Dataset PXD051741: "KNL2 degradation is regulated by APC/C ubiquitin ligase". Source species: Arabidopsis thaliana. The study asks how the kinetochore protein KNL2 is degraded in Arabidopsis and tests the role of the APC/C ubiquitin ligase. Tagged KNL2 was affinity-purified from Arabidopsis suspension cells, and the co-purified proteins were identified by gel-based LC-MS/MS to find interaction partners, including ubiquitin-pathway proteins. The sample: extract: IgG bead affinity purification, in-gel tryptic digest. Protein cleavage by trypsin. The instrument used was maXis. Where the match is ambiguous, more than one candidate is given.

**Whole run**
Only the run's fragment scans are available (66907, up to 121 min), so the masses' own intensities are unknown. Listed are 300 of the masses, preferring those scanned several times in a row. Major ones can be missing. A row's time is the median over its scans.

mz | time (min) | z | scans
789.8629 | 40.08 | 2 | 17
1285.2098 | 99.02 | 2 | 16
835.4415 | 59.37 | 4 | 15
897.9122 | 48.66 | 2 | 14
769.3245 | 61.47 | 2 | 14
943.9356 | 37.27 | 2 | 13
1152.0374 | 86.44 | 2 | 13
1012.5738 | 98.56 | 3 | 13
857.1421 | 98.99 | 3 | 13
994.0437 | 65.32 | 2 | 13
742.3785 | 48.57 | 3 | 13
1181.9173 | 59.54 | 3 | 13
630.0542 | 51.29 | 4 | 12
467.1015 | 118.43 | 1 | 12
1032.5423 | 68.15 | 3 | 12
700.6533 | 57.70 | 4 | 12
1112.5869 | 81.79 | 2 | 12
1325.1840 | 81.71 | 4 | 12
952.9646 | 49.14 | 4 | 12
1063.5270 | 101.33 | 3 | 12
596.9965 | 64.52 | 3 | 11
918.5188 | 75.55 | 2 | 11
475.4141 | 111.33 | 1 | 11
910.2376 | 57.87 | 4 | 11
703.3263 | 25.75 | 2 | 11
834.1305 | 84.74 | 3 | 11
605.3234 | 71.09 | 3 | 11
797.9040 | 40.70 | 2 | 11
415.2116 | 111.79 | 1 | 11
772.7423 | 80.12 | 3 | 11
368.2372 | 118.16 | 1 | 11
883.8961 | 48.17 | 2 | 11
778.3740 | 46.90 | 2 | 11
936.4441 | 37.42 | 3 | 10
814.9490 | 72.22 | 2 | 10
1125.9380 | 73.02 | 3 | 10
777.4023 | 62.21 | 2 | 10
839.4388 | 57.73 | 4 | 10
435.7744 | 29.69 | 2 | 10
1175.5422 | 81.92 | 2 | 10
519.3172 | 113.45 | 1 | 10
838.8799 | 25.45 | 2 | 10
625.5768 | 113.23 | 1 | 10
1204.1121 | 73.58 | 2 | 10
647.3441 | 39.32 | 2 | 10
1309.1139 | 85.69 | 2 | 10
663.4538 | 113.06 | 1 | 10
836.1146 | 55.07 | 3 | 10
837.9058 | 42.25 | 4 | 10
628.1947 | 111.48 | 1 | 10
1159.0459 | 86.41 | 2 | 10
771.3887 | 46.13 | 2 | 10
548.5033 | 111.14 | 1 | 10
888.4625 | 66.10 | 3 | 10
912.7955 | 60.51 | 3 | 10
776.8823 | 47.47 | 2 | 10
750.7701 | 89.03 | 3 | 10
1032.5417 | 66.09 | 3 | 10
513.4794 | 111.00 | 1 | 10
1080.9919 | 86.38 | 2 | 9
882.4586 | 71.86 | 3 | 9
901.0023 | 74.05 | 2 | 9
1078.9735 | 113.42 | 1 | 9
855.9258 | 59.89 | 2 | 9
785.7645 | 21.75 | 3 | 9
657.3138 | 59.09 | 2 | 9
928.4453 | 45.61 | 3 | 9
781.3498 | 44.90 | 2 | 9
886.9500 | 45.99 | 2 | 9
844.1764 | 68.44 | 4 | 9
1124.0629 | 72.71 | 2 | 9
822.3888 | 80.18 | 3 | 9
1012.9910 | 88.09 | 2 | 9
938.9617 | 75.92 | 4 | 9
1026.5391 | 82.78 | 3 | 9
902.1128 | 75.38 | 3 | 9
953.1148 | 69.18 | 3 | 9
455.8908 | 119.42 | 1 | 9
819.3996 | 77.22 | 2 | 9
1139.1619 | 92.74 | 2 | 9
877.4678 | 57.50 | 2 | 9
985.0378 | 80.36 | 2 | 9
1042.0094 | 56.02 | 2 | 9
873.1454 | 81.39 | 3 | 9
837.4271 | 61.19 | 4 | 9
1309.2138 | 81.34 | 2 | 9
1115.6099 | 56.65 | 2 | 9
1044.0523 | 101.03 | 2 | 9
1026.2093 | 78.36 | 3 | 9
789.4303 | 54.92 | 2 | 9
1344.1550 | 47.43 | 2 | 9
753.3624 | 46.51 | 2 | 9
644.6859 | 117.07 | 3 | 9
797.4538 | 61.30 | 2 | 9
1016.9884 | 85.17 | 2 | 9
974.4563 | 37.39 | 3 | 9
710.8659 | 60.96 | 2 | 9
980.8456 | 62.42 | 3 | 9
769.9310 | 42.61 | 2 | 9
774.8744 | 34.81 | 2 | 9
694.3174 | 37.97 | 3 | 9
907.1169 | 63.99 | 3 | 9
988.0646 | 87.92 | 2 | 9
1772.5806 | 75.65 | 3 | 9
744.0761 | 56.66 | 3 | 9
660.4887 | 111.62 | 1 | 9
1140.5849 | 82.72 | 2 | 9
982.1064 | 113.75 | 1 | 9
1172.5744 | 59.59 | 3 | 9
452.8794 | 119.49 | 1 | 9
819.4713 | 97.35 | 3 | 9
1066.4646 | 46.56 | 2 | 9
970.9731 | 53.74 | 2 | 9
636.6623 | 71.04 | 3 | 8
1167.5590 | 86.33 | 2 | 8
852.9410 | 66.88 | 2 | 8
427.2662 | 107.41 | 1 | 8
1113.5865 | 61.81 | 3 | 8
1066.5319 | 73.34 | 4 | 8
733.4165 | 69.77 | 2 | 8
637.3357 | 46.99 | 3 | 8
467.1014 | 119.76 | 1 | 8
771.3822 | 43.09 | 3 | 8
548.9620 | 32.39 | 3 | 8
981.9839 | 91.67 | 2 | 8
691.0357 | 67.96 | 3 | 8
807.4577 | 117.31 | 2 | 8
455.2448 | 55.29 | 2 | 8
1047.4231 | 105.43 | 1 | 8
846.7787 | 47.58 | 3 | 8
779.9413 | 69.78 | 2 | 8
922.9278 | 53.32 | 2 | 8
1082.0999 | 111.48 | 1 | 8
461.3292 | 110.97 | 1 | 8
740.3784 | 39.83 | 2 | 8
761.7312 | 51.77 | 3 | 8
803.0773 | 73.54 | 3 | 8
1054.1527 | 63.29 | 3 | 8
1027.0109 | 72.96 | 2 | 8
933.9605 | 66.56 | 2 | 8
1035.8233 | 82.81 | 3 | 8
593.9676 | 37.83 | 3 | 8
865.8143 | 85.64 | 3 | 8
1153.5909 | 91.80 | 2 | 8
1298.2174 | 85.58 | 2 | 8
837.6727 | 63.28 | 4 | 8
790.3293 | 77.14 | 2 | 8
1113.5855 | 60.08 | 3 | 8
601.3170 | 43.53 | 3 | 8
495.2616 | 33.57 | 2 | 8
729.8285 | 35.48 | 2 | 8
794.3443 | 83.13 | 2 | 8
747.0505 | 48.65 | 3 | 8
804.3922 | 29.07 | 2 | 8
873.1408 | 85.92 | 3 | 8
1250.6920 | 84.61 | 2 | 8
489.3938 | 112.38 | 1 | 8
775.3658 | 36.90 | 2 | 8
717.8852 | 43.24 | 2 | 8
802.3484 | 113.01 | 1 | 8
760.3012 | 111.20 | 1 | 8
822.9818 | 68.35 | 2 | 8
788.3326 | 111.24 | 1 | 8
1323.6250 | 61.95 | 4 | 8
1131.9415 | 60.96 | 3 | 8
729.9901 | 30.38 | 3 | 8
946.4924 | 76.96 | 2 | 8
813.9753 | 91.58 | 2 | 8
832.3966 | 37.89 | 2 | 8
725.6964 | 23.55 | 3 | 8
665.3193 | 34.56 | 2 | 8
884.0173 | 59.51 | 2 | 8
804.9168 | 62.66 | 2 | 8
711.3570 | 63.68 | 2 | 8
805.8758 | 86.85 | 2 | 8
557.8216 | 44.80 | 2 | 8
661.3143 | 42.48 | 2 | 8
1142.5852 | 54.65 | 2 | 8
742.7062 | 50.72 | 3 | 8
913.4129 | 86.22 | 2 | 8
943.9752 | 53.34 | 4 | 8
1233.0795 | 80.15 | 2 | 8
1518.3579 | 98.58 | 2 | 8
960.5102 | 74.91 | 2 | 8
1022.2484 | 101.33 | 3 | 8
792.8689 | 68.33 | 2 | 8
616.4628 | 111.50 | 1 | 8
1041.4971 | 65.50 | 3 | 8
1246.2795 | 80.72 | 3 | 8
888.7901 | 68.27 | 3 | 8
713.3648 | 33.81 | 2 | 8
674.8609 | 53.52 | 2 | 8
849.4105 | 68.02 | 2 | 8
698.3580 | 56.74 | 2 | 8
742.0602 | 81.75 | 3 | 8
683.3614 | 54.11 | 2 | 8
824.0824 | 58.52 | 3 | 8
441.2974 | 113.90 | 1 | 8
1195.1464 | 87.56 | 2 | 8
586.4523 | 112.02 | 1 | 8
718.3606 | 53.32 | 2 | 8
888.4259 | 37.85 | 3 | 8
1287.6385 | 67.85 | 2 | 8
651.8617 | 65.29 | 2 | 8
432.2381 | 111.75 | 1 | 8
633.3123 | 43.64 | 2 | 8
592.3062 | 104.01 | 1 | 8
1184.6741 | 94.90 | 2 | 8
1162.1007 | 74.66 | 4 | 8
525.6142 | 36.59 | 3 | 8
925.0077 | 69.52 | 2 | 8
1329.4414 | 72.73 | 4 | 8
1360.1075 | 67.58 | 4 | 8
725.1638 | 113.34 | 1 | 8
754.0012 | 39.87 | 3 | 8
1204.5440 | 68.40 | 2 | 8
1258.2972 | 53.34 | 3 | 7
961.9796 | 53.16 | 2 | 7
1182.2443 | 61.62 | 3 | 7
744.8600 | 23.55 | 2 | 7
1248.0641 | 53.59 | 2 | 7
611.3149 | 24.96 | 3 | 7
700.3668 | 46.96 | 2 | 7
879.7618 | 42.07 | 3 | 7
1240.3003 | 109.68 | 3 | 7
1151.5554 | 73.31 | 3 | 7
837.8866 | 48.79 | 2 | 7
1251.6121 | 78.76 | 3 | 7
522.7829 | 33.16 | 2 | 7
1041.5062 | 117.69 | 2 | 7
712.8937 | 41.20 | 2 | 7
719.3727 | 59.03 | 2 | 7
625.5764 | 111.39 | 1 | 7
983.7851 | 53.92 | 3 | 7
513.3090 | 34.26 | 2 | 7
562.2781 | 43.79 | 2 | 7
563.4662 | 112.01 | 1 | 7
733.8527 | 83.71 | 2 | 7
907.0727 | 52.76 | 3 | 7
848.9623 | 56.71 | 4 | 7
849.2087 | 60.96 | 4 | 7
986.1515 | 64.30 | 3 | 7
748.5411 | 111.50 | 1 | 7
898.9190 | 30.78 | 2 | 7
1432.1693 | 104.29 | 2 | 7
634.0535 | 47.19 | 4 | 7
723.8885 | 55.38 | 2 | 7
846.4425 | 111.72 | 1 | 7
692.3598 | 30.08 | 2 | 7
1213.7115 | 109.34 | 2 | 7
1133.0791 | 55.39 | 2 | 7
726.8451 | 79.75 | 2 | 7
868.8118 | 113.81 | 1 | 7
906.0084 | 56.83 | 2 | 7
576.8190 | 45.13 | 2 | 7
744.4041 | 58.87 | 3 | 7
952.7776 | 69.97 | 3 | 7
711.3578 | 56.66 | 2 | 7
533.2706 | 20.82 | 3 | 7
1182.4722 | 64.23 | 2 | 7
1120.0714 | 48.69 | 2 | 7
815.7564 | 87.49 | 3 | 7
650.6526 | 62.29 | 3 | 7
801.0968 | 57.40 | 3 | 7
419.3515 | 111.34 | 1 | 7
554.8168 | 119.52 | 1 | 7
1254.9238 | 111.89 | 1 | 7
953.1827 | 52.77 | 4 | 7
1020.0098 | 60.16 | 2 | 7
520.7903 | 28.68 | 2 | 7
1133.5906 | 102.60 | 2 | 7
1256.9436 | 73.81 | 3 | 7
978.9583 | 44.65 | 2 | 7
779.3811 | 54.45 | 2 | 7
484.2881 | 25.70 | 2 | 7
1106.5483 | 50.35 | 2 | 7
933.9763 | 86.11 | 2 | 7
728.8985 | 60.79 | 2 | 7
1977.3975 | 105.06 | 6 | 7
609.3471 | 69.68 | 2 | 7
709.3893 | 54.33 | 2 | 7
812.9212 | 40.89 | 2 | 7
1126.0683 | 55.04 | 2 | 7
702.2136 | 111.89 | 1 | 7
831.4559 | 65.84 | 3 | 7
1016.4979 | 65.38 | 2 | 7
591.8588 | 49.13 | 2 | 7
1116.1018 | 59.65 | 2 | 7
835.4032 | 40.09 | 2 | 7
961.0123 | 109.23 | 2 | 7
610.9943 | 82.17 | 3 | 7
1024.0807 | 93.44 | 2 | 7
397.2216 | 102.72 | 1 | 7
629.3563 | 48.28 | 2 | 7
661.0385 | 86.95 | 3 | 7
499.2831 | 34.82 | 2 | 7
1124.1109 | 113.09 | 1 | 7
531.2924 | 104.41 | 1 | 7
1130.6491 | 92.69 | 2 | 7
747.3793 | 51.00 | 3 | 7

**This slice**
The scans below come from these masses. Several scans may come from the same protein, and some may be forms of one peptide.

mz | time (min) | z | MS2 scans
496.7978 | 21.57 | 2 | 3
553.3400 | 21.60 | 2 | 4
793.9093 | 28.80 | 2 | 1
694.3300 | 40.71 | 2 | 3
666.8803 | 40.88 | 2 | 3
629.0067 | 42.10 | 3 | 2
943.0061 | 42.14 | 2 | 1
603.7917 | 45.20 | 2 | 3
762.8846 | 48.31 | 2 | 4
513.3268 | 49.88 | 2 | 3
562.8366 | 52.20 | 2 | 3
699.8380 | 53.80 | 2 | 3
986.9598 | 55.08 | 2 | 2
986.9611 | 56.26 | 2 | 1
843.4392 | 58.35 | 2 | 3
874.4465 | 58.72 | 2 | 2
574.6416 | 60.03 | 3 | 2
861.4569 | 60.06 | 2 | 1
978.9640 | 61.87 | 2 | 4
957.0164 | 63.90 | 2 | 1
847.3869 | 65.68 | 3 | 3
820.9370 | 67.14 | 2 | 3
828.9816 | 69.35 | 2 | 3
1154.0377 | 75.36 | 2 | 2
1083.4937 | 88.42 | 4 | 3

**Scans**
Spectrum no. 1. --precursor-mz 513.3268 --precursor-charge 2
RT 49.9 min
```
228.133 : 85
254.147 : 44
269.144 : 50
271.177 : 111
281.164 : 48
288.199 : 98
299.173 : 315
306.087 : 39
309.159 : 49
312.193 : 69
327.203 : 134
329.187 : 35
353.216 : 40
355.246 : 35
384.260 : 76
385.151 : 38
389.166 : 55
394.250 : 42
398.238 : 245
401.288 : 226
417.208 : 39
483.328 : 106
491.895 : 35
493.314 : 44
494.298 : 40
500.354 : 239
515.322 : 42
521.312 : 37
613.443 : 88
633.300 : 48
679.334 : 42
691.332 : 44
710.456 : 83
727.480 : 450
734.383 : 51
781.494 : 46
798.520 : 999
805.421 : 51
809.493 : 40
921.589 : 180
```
Leading candidate: NIANLVLLR - firm, 99%
Ion assignments: 228.133 [b2] | 271.177 [a3] | 281.164 [b3-H2O] | 288.199 [y2] | 299.173 [b3] | 327.203 [int(NLV)] | 384.260 [y3-NH3] | 398.238 [int(ANLV)] | 401.288 [y3] | 483.328 [y4-NH3] | 500.354 [y4] | 613.443 [y5] | 710.456 [y6-NH3] | 727.480 [y6] | 781.494 [y7-NH3] | 798.520 [y7]

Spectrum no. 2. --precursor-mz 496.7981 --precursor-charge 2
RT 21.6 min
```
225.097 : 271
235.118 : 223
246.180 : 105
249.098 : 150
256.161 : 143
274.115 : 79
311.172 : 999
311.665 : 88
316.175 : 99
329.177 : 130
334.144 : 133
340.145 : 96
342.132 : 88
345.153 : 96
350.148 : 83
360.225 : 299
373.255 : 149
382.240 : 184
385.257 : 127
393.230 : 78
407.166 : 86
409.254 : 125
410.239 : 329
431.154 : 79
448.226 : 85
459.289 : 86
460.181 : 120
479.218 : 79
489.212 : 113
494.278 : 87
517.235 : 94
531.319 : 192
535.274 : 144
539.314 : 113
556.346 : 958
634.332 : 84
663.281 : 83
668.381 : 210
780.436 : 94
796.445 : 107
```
Leading candidate: LVSHPVNVK - firm, 99%
Ion assignments: 246.180 [y2] | 311.172 [int(PVN)] | 360.225 [y3] | 410.239 [int(PVNV)] | 459.289 [y4] | 539.314 [y5-NH3] | 556.346 [y5] | 780.436 [y7]

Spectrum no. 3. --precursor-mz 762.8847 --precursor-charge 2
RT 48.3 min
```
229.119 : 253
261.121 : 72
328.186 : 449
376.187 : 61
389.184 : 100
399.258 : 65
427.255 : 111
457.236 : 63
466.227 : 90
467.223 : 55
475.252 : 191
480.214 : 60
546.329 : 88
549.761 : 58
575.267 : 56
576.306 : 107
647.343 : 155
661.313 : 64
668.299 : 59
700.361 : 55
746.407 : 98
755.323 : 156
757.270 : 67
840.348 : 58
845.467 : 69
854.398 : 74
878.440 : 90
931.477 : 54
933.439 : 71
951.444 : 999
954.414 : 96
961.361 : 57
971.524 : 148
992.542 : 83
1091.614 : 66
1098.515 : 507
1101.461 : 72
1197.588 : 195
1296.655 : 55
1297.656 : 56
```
Leading candidate: VEVVFPVSSDSMTK - firm, 99%
Ion assignments: 229.119 [b2] | 328.186 [b3] | 399.258 [a4] | 427.255 [b4] | 466.227 [y4] | 467.223 [y9-H2O++] | 475.252 [int(EVVF)] | 549.761 [y10++] | 668.299 [y6] | 755.323 [y7] | 854.398 [y8] | 933.439 [y9-H2O] | 951.444 [y9] | 1098.515 [y10] | 1197.588 [y11] | 1296.655 [y12] | 1297.656 [y12 isotope]

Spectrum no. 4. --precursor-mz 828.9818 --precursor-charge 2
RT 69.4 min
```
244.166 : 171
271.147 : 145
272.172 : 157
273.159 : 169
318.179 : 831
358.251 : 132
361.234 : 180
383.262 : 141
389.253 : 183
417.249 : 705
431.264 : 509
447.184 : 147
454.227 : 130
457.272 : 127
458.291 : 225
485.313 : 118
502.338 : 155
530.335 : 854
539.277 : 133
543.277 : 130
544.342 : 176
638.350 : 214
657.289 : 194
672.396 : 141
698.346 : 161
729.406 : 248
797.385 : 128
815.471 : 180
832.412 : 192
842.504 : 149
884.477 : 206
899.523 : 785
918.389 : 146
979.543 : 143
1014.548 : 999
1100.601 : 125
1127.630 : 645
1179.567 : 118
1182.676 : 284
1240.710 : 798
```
Leading candidate: VAFVLIDGLGDVTIPK - firm, 99%
Ion assignments: 244.166 [y2] | 318.179 [b3] | 389.253 [a4] | 417.249 [b4] | 431.264 [int(AFVL)] | 458.291 [y4] | 502.338 [a5] | 530.335 [b5] | 672.396 [y6] | 729.406 [y7] | 815.471 [b8] | 842.504 [y8] | 899.523 [y9] | 1014.548 [y10] | 1100.601 [b11] | 1127.630 [y11] | 1240.710 [y12]

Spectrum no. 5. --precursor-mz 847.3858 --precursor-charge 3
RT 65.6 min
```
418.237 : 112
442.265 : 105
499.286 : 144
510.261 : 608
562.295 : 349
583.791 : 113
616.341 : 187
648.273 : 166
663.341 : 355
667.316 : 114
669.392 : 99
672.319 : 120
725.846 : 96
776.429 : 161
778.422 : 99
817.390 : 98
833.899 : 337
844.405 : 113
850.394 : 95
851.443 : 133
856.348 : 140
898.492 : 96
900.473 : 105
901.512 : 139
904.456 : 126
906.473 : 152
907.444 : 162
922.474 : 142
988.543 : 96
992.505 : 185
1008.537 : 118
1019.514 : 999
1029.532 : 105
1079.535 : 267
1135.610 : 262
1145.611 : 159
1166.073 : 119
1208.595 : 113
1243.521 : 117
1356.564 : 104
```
Leading candidate: EGEYFTFPGGGTMFPGGAGQYIEK - good, 90%
Ion assignments: 510.261 [y10++] | 583.791 [y11++] | 663.341 [y5-NH3] | 833.899 [y17++] | 856.348 [b7-H2O] | 904.456 [y9-H2O] | 907.444 [y18++] | 922.474 [y9] | 1019.514 [y10] | 1243.521 [b12] | 1356.564 [b13-H2O]

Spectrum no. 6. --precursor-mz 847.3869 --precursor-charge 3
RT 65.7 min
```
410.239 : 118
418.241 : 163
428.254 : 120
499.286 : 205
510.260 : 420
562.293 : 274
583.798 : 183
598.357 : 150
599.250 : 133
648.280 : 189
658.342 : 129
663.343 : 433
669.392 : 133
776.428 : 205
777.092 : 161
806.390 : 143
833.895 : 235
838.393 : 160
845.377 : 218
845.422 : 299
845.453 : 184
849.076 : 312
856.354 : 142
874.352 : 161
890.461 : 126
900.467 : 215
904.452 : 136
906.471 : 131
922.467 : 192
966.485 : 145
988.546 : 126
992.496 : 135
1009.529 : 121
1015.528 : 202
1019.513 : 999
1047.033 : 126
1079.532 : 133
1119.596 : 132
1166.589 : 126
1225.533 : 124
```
The same precursor as scan 5 and at about the same time. Recurring here: scan 5's y9, y10, y10++, y11++ and y17++.
Leading candidate: EGEYFTFPGGGTMFPGGAGQYIEK - tentative, 60%; alternatively another sequence or form - tentative, 40%
Ion assignments: 510.260 [y10++] | 583.798 [y11++] | 663.343 [y5-NH3] | 833.895 [y17++] | 856.354 [b7-H2O] | 874.352 [b7] | 904.452 [y9-H2O] | 922.467 [y9] | 1019.513 [y10] | 1166.589 [y11] | 1225.533 [b12-H2O]

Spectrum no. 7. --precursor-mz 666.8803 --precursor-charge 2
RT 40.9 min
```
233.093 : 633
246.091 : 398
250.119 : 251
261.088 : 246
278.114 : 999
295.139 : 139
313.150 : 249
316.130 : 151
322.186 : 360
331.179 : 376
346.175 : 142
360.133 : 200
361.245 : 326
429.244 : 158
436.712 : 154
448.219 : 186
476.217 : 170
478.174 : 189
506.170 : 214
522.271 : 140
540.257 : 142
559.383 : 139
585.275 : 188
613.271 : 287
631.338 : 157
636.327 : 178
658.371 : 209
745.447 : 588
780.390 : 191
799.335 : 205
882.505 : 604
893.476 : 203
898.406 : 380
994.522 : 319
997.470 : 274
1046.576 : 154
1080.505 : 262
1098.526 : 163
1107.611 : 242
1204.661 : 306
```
Leading candidate: KPLTLDVIYDR - good, 90%
Ion assignments: 658.371 [p-NH3++] | 780.390 [y6] | 893.476 [y7] | 994.522 [y8] | 1107.611 [y9] | 1204.661 [y10]

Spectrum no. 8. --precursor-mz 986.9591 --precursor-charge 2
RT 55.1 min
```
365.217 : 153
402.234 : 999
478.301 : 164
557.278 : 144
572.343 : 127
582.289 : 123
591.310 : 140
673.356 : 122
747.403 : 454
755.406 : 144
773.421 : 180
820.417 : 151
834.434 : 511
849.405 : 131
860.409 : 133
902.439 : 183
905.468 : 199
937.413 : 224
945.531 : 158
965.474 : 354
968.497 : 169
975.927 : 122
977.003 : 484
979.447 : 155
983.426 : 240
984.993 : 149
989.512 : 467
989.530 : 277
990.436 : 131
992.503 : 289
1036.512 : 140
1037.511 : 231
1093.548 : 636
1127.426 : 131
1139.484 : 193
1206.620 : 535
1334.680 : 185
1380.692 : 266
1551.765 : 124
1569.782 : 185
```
Leading candidate: GAFESM(ox)GAGLAMSPGDIAFK - good, 90%
Ion assignments: 365.217 [y3] | 478.301 [y4] | 747.403 [y7] | 834.434 [y8] | 849.405 [y17++] | 937.413 [b10] | 965.474 [y9] | 990.436 [b11-H2O] | 1036.512 [y10] | 1139.484 [b12] | 1206.620 [y12] | 1334.680 [y14]

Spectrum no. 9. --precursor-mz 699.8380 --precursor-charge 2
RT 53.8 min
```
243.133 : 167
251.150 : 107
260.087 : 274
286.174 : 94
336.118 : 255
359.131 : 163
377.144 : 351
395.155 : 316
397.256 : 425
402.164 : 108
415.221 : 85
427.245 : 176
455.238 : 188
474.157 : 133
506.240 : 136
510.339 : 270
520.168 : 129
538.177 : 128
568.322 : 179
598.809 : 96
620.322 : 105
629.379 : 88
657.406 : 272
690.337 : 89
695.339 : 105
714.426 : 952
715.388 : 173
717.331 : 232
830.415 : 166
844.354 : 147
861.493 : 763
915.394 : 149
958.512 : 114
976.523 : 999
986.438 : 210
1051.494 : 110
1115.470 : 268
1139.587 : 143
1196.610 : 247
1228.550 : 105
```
Leading candidate: SDGYDFGFLHIK - firm, 99%
Ion assignments: 251.150 [int(LH)] | 260.087 [b3] | 336.118 [int(DGY)] | 397.256 [y3] | 455.238 [int(GFLH)] | 510.339 [y4] | 520.168 [b5-H2O] | 538.177 [b5] | 598.809 [y10++] | 657.406 [y5] | 714.426 [y6] | 861.493 [y7] | 958.512 [y8-H2O] | 976.523 [y8] | 1139.587 [y9] | 1196.610 [y10]

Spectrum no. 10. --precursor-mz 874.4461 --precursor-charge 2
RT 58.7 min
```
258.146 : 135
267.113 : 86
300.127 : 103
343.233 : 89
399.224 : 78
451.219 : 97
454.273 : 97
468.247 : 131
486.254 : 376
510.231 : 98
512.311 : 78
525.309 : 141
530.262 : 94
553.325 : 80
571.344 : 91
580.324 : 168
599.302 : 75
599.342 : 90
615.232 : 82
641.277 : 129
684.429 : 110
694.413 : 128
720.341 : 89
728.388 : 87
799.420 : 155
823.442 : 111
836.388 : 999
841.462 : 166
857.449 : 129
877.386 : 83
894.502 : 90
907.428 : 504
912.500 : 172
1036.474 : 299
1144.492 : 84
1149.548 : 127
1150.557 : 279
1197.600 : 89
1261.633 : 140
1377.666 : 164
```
Leading candidate: SLGIDILEAPGATGDYR - firm, 99%
Ion assignments: 258.146 [b3] | 399.224 [int(LGID)] | 468.247 [b5-H2O] | 486.254 [b5] | 510.231 [y4] | 571.344 [a6] | 599.342 [b6] | 694.413 [b7-H2O] | 823.442 [b8-H2O] | 836.388 [y8] | 841.462 [b8] | 894.502 [b9-H2O] | 907.428 [y9] | 912.500 [b9] | 1036.474 [y10] | 1149.548 [y11] | 1377.666 [y13]

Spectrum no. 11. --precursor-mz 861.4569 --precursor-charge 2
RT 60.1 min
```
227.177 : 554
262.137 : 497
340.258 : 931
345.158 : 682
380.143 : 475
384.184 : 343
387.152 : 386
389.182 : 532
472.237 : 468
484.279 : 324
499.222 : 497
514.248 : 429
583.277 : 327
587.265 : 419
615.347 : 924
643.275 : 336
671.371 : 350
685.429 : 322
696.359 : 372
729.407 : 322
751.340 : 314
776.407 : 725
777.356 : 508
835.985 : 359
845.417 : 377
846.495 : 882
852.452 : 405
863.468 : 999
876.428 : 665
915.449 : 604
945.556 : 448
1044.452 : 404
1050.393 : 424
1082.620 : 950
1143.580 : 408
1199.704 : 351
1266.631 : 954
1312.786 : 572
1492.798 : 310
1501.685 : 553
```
Leading candidate: TYDFIHVSGIESLIK - good, 90%
Ion assignments: 380.143 [b3] | 729.407 [y13++] | 777.356 [b6] | 846.495 [y8] | 852.452 [p-H2O++] | 876.428 [b7] | 945.556 [y9] | 1082.620 [y10]

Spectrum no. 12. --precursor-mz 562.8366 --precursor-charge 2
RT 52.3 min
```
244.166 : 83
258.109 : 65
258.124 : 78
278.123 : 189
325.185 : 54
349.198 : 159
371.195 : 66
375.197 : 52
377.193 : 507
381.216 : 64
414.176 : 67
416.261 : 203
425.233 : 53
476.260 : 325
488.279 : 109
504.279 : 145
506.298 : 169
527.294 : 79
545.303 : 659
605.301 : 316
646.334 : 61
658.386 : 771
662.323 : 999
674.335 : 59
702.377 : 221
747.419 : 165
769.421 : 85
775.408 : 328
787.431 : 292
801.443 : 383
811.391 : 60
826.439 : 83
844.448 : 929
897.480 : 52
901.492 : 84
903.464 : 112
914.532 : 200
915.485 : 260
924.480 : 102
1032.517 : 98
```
Leading candidate: LPIVDVIAER - good, 90%
Ion assignments: 375.197 [y3] | 488.279 [y4] | 506.298 [y9++] | 702.377 [y6] | 801.443 [y7] | 914.532 [y8]

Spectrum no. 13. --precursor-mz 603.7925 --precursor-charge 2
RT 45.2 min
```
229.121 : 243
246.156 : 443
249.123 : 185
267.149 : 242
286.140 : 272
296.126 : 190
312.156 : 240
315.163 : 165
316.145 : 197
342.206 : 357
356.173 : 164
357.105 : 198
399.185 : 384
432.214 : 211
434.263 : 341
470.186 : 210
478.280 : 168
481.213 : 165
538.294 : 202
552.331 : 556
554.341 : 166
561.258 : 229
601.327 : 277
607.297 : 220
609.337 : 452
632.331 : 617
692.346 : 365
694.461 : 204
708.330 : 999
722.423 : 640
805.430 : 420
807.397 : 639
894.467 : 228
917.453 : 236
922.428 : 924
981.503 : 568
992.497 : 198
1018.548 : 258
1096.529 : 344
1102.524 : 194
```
Leading candidate: NGLDVFEADAR - firm, 99%
Ion assignments: 246.156 [y2] | 267.149 [b3-H2O] | 286.140 [int(GLD)] | 432.214 [y4] | 561.258 [y5] | 708.330 [y6] | 807.397 [y7] | 922.428 [y8]

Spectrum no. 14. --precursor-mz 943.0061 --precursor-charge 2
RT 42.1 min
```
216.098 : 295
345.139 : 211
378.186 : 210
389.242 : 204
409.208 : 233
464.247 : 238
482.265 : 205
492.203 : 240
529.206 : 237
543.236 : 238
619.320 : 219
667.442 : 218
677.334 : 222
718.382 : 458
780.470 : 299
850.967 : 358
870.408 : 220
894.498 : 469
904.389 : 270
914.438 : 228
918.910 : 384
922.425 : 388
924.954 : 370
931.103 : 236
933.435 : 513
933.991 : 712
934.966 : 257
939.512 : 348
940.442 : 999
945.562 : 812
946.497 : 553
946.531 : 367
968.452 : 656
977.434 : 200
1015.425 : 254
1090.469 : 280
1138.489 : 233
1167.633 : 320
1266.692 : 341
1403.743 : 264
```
Leading candidate: SPPSLHVVYINTSLETK - good, 90%
Ion assignments: 464.247 [b5-H2O] | 482.265 [b5] | 619.320 [b6] | 718.382 [b7] | 850.967 [y15++] | 933.991 [p-H2O++] | 1167.633 [y10] | 1266.692 [y11] | 1403.743 [y12]

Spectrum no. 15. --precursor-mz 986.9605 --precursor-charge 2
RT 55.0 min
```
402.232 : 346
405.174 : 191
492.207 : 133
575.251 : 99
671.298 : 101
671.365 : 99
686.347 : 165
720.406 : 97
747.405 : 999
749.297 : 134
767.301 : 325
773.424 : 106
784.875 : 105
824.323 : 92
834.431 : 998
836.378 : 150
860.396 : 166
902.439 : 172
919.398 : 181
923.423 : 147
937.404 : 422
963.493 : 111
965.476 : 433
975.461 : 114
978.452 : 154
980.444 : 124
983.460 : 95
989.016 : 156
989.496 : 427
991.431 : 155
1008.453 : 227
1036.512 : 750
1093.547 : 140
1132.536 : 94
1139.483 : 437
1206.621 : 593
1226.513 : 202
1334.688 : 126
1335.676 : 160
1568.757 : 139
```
Same precursor as scan 8 and at about the same time. Recurring here: scan 8's b10, b12, y7, y8, y9, y10, y12 and y14.
Leading candidate: GAFESM(ox)GAGLAMSPGDIAFK - good, 90%
Ion assignments: 405.174 [b4] | 492.207 [b5] | 747.405 [y7] | 749.297 [b8-H2O] | 767.301 [b8] | 784.875 [y16++] | 824.323 [b9] | 834.431 [y8] | 919.398 [b10-H2O] | 937.404 [b10] | 965.476 [y9] | 978.452 [p-NH3++] | 980.444 [a11] | 1008.453 [b11] | 1036.512 [y10] | 1139.483 [b12] | 1206.621 [y12] | 1226.513 [b13] | 1334.688 [y14] | 1568.757 [y16]

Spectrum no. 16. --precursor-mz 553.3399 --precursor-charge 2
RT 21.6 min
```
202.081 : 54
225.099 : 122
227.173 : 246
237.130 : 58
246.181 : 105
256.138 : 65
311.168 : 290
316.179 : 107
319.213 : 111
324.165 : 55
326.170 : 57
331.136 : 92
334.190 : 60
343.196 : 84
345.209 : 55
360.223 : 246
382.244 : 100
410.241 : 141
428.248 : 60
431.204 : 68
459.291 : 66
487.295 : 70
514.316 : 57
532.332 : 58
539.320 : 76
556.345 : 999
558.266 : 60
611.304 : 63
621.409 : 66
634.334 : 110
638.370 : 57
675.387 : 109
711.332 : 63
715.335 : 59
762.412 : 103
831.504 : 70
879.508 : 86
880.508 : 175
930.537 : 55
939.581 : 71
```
Relative to scan 2, this peptide measures about 113.08 Da heavier. Recurring here: scan 2's y2, y3, y4 and y5.
Leading candidate: ILVSHPVNVK - firm, 99%
Ion assignments: 225.099 [int(SH)] | 227.173 [b2] | 246.181 [y2] | 311.168 [int(PVN)] | 324.165 [int(VSH)] | 343.196 [y3-NH3] | 360.223 [y3] | 410.241 [int(PVNV)] | 459.291 [y4] | 539.320 [y5-NH3] | 556.345 [y5] | 879.508 [y8]

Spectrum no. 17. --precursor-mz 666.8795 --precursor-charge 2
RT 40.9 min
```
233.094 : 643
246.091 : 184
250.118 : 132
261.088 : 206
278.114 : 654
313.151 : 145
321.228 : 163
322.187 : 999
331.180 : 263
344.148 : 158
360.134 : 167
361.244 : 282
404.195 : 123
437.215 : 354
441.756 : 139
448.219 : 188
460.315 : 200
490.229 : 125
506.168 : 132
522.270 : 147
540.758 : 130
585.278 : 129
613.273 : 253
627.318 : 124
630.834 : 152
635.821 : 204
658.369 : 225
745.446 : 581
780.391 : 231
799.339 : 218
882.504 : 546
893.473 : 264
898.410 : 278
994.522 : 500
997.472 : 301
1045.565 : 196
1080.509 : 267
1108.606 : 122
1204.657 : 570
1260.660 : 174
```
The same precursor as scan 7 and at about the same time. Shared peaks include scan 7's y6, y7, y8 and y10.
Leading candidate: KPLTLDVIYDR - good, 90%
Ion assignments: 321.228 [b3-H2O] | 658.369 [p-NH3++] | 780.391 [y6] | 893.473 [y7] | 994.522 [y8] | 1204.657 [y10]

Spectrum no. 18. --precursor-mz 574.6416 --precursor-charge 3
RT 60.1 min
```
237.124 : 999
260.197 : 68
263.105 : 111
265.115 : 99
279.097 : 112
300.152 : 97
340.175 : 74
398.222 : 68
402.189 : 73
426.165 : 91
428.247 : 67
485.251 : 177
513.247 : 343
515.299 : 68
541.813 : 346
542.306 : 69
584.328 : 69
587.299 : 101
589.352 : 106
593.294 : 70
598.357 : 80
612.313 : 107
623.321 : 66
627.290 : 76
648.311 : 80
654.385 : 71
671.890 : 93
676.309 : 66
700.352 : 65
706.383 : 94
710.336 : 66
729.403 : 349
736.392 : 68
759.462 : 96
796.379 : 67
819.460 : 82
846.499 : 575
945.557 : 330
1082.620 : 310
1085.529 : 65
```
Same neutral mass as scan 11, at another charge and at about the same time. Shared peaks include that scan's y8, y9, y10 and y13++.
Leading candidate: TYDFIHVSGIESLIK - firm, 99%
Ion assignments: 237.124 [a2] | 260.197 [y2] | 263.105 [int(DF)] | 265.115 [b2] | 279.097 [int(YD)] | 426.165 [int(YDF)] | 513.247 [int(DFIH)] | 541.813 [y10++] | 589.352 [y5] | 598.357 [y11++] | 671.890 [y12++] | 729.403 [y13++] | 759.462 [y7] | 846.499 [y8] | 945.557 [y9] | 1082.620 [y10]

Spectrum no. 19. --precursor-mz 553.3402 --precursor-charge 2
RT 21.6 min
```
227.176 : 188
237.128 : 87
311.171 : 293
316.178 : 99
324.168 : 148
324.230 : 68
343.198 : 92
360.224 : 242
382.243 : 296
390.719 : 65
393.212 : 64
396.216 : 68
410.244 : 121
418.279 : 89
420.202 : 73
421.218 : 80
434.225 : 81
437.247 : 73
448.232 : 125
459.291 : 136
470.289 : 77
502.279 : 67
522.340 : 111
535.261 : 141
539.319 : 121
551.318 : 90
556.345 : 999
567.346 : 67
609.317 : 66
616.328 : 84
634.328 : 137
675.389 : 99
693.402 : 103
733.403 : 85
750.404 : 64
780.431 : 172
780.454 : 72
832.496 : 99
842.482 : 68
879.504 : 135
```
The same precursor as scan 16 and at about the same time. Recurring here: scan 16's b2, y3, y4, y5 and y8.
Leading candidate: ILVSHPVNVK - firm, 99%
Ion assignments: 227.176 [b2] | 311.171 [int(PVN)] | 324.168 [int(VSH)] | 343.198 [y3-NH3] | 360.224 [y3] | 390.719 [y7++] | 421.218 [int(VSHP)] | 437.247 [int(LVSH)] | 448.232 [int(HPVN)] | 459.291 [y4] | 539.319 [y5-NH3] | 556.345 [y5] | 693.402 [y6] | 780.431 [y7] | 842.482 [b8-H2O] | 879.504 [y8]

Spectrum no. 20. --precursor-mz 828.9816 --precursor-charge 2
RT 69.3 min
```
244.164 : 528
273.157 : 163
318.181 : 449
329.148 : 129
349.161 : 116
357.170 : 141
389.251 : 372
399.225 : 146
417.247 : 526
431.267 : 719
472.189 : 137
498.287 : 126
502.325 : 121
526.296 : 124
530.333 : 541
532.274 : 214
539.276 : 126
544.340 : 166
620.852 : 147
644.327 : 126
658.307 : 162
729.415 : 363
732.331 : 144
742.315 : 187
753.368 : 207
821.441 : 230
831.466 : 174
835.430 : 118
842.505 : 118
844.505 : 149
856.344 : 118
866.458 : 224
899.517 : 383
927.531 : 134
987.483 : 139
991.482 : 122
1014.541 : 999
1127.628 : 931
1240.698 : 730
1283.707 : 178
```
Same precursor as scan 4 and at about the same time. The peaks in common include scan 4's b5, y2, y7, y8, y9, y10, y11 and y12.
Leading candidate: VAFVLIDGLGDVTIPK - firm, 99%
Ion assignments: 244.164 [y2] | 318.181 [b3] | 389.251 [a4] | 399.225 [int(LIDG)] | 417.247 [b4] | 431.267 [int(AFVL)] | 530.333 [b5] | 620.852 [y12++] | 729.415 [y7] | 842.505 [y8] | 899.517 [y9] | 1014.541 [y10] | 1127.628 [y11] | 1240.698 [y12]

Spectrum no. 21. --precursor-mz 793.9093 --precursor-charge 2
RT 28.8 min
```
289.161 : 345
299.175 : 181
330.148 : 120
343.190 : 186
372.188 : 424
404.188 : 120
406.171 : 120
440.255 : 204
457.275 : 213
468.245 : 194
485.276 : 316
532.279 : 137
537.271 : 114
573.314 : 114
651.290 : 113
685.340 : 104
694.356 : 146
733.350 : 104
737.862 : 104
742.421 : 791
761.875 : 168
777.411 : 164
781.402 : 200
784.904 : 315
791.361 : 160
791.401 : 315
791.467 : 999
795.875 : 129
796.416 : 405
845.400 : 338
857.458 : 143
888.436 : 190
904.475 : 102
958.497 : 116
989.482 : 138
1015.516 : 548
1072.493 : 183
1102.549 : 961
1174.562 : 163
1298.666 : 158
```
Leading candidate: LSGNISGTDPLKDNR - firm, 99%
Ion assignments: 289.161 [y2] | 372.188 [b4] | 404.188 [y3] | 457.275 [a5] | 468.245 [b5-NH3] | 485.276 [b5] | 532.279 [y4] | 685.340 [y13-NH3++] | 742.421 [y6] | 784.904 [p-H2O++] | 845.400 [b9] | 958.497 [y8] | 1015.516 [y9] | 1102.549 [y10] | 1298.666 [b13]

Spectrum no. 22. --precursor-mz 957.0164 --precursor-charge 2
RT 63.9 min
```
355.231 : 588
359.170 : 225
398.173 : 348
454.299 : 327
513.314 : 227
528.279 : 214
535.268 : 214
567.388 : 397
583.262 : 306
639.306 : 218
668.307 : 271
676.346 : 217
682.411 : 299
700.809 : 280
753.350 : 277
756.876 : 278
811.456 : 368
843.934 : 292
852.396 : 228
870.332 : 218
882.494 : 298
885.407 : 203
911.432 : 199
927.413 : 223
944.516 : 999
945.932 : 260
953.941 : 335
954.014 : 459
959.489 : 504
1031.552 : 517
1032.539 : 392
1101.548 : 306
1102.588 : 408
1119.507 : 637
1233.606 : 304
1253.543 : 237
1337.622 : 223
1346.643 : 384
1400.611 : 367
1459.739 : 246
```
Leading candidate: LIQVLDEASPVEVMELK - firm, 99%
Ion assignments: 355.231 [b3] | 454.299 [b4] | 567.388 [b5] | 682.411 [b6] | 811.456 [b7] | 843.934 [y15++] | 882.494 [b8] | 944.516 [y8] | 1031.552 [y9] | 1102.588 [y10] | 1346.643 [y12] | 1459.739 [y13]

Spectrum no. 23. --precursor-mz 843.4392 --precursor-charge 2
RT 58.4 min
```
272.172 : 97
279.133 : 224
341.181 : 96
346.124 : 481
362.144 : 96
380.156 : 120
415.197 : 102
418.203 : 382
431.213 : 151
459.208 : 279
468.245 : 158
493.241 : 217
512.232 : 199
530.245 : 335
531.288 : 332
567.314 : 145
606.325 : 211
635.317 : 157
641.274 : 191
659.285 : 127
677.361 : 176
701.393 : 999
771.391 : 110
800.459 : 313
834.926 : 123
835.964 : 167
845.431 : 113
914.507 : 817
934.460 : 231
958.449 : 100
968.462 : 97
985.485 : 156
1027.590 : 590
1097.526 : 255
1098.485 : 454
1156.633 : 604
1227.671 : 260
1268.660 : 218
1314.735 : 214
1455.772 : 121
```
Leading candidate: TEDLAELNVGLLGGER - firm, 99%
Ion assignments: 346.124 [b3] | 418.203 [y4] | 431.213 [a4] | 459.208 [b4] | 512.232 [b5-H2O] | 530.245 [b5] | 531.288 [y5] | 641.274 [b6-H2O] | 659.285 [b6] | 701.393 [y7] | 800.459 [y8] | 834.926 [p-NH3++] | 914.507 [y9] | 968.462 [b9-NH3] | 985.485 [b9] | 1027.590 [y10] | 1156.633 [y11] | 1227.671 [y12] | 1268.660 [b12] | 1455.772 [y14]

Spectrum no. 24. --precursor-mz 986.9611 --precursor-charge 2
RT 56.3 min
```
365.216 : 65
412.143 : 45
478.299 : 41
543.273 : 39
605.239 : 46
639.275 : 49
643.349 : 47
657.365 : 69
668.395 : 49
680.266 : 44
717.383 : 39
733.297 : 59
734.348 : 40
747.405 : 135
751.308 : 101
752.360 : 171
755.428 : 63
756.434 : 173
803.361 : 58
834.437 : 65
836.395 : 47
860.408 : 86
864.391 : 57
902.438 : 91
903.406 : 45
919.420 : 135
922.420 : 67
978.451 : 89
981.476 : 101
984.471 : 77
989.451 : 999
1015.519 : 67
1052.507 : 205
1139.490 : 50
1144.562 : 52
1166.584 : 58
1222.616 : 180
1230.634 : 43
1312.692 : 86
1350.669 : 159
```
Same precursor as scan 15. A modification may sit on another residue here, which would move the fragments between the two sites. Recurring here: scan 15's b12, y7 and y8.
Leading candidate: GAFESMGAGLAM(ox)SPGDIAFK - good, 90%
Ion assignments: 365.216 [y3] | 478.299 [y4] | 605.239 [b6-H2O] | 680.266 [b7] | 733.297 [b8-H2O] | 747.405 [y7] | 751.308 [b8] | 834.437 [y8] | 903.406 [b10-H2O] | 978.451 [p-NH3++] | 981.476 [y9] | 1052.507 [y10] | 1139.490 [b12] | 1222.616 [y12] | 1350.669 [y14]

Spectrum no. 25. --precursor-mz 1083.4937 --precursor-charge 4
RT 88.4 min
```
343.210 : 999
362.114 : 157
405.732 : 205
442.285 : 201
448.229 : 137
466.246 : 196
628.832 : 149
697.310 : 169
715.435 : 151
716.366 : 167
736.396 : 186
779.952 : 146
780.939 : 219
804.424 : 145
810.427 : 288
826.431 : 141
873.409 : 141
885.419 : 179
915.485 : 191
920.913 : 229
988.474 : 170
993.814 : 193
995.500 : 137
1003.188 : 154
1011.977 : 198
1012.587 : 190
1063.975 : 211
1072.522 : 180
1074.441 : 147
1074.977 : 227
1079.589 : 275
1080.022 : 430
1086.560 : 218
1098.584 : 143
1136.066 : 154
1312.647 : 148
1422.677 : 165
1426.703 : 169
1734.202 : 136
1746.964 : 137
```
Leading candidate: none found

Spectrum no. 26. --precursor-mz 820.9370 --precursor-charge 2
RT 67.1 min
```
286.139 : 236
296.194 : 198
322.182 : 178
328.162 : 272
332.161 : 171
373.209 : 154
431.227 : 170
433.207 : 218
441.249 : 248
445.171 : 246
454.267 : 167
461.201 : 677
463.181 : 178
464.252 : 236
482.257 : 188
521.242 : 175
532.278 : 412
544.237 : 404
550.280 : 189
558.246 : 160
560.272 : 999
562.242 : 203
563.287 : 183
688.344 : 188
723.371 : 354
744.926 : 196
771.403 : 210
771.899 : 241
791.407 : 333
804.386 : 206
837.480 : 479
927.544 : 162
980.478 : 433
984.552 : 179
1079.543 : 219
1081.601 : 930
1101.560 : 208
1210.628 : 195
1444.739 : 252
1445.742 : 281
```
Leading candidate: VPSFEPFPSLVLTAH - firm, 99%
Ion assignments: 328.162 [y3] | 332.161 [int(PSF)] | 431.227 [b4] | 441.249 [y4] | 461.201 [int(PSFE)] | 521.242 [int(FEPF)] | 532.278 [a5] | 560.272 [b5] | 771.403 [y14++] | 771.899 [y14++ isotope] | 804.386 [b7] | 837.480 [y8] | 984.552 [y9] | 1081.601 [y10] | 1101.560 [b10] | 1210.628 [y11] | 1444.739 [y13] | 1445.742 [y13 isotope]

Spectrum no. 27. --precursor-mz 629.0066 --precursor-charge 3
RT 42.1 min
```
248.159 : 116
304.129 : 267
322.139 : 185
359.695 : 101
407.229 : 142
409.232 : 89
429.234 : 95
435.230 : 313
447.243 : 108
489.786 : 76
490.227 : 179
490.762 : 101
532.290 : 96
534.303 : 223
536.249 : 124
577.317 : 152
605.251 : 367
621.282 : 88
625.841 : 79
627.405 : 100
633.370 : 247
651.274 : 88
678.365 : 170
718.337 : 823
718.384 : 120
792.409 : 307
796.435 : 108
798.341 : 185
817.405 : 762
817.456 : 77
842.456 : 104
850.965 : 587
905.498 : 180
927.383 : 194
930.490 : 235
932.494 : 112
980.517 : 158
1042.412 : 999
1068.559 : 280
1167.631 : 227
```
Same neutral mass as scan 14, at another charge and at about the same time. Shared peaks include scan 14's b7, y10 and y15++.
Leading candidate: SPPSLHVVYINTSLETK - firm, 99%
Ion assignments: 248.159 [y2] | 359.695 [b7++] | 409.232 [b8++] | 490.762 [b9++] | 532.290 [int(PPSLH)] | 534.303 [int(PSLHV)] | 577.317 [y5] | 633.370 [int(PSLHVV)] | 678.365 [y6] | 718.384 [b7] | 792.409 [y7] | 817.456 [b8] | 842.456 [y15-NH3++] | 850.965 [y15++] | 905.498 [y8] | 980.517 [b9] | 1068.559 [y9] | 1167.631 [y10]
Likely also present: VIDEFDEMTR, charge 2, m/z 627.79; its peaks: 536.249 [y4] | 651.274 [y5] | 798.341 [y6] | 927.383 [y7] | 1042.412 [y8]

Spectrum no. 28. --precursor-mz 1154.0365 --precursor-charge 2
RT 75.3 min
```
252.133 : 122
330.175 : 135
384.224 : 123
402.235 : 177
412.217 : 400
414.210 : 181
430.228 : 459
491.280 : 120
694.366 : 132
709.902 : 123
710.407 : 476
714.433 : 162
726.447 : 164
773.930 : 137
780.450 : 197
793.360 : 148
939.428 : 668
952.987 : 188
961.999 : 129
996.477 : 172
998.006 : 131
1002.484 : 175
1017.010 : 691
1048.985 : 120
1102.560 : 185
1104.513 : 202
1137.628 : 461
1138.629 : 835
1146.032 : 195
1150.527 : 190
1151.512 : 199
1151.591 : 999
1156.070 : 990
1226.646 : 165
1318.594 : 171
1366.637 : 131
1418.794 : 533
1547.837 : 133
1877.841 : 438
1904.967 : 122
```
Leading candidate: GATSLPFWEDVYGFDMSSIGK - good, 90%
Ion assignments: 402.235 [a5] | 412.217 [b5-H2O] | 430.228 [b5] | 491.280 [y5] | 939.428 [y16++] | 1104.513 [b10] | 1318.594 [y12] | 1366.637 [b12] | 1877.841 [y16]

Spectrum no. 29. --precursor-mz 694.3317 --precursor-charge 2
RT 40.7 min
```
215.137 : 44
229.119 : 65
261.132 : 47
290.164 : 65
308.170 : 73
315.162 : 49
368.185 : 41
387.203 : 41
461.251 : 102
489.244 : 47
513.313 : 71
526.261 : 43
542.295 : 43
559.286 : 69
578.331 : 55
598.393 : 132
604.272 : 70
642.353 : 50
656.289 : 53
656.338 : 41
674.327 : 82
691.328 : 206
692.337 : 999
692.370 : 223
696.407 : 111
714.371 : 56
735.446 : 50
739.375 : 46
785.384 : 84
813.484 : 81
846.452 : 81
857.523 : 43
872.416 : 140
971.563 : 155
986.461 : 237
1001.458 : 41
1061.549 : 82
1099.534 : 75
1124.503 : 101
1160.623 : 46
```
Leading candidate: no peptide assigned

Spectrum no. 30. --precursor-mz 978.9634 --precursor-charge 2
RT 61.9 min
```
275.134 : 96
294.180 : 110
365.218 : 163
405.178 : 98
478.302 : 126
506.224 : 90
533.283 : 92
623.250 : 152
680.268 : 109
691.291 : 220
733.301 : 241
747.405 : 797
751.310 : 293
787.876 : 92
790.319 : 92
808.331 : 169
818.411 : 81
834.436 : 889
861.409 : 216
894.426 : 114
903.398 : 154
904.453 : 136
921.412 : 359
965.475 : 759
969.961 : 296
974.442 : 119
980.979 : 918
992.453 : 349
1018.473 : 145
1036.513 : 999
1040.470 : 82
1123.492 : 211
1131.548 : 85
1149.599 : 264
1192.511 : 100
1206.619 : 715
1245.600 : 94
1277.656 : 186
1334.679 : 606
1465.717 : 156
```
Relative to scan 8, this peptide measures about 15.99 Da lighter. Shared peaks include scan 8's y3, y4, y7, y8, y9, y10, y12 and y14. Moved by the same mass: that scan's b10 to 921.412, b12 to 1123.492.
Leading candidate: GAFESMGAGLAMSPGDIAFK - firm, 99%
Ion assignments: 294.180 [y2] | 365.218 [y3] | 405.178 [b4] | 478.302 [y4] | 623.250 [b6] | 680.268 [b7] | 733.301 [b8-H2O] | 747.405 [y7] | 751.310 [b8] | 790.319 [b9-H2O] | 808.331 [b9] | 834.436 [y8] | 903.398 [b10-H2O] | 921.412 [b10] | 965.475 [y9] | 969.961 [p-H2O++] | 974.442 [b11-H2O] | 992.453 [b11] | 1036.513 [y10] | 1123.492 [b12] | 1149.599 [y11] | 1192.511 [b13-H2O] | 1206.619 [y12] | 1277.656 [y13] | 1334.679 [y14] | 1465.717 [y15]

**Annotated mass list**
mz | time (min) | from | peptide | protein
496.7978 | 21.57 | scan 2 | LVSHPVNVK | Uncharacterized protein AT4g09520 (Q9M0P1)
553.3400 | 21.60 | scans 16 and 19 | ILVSHPVNVK | Uncharacterized protein AT4g09520 (Q9M0P1)
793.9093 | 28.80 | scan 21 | LSGNISGTDPLKDNR | Uncharacterized protein AT4g09520 (Q9M0P1)
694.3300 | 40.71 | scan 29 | no label | -
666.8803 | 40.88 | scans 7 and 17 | KPLTLDVIYDR | QUA3
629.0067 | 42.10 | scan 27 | SPPSLHVVYINTSLETK | QS
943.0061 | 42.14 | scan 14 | SPPSLHVVYINTSLETK | QS
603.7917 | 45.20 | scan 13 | NGLDVFEADAR | QUA3
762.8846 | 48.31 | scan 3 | VEVVFPVSSDSMTK | QS
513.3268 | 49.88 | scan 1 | NIANLVLLR | Uncharacterized protein AT4g09520 (Q9M0P1)
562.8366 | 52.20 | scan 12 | LPIVDVIAER | PRMT3
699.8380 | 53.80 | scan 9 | SDGYDFGFLHIK | Uncharacterized protein AT4g09520 (Q9M0P1)
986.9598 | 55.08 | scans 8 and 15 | GAFESM(ox)GAGLAMSPGDIAFK | Uncharacterized protein AT4g09520 (Q9M0P1)
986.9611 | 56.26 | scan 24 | GAFESMGAGLAM(ox)SPGDIAFK | Uncharacterized protein AT4g09520 (Q9M0P1)
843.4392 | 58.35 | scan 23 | TEDLAELNVGLLGGER | QS
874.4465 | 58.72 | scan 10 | SLGIDILEAPGATGDYR | a variant or close relative of Uncharacterized protein AT4g09520 (Q9M0P1)
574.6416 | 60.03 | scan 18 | TYDFIHVSGIESLIK | QUA3
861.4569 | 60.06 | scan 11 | TYDFIHVSGIESLIK | QUA3
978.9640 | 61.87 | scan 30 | GAFESMGAGLAMSPGDIAFK | Uncharacterized protein AT4g09520 (Q9M0P1)
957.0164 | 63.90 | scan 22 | LIQVLDEASPVEVMELK | QS
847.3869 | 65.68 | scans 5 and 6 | EGEYFTFPGGGTMFPGGAGQYIEK | QUA3
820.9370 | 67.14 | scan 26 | VPSFEPFPSLVLTAH | QS
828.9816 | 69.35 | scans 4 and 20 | VAFVLIDGLGDVTIPK | a variant or close relative of Uncharacterized protein AT4g09520 (Q9M0P1)
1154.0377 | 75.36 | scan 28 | GATSLPFWEDVYGFDMSSIGK | PRMT3
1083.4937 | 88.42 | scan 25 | no label | -

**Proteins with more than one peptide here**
- Scans 1, 2, 4, 8, 9, 10, 15, 16, 19, 20, 21, 24 and 30: 8 peptides of Uncharacterized protein AT4g09520 (At4g09520, Q9M0P1) or of its close relatives.
- Scans 3, 14, 22, 23, 26 and 27: 5 peptides of Quinolinate synthase, chloroplastic (QS, Q9FGS4). These scans cover residues 166-198, 226-240, 381-397 and 590-603 of its 718 residues.
- Scans 5, 7, 11, 13, 17 and 18: 4 peptides of Probable pectin methyltransferase QUA3 (QUA3, Q93W95). These scans cover residues 168-191, 412-422, 476-486 and 505-519 of its 600 residues. Scan 6 may belong here too.
- Scans 12 and 28: 2 peptides of Probable protein arginine N-methyltransferase 3 (PRMT3, Q0WVD6). These scans cover residues 409-429 and 438-447 of its 601 residues.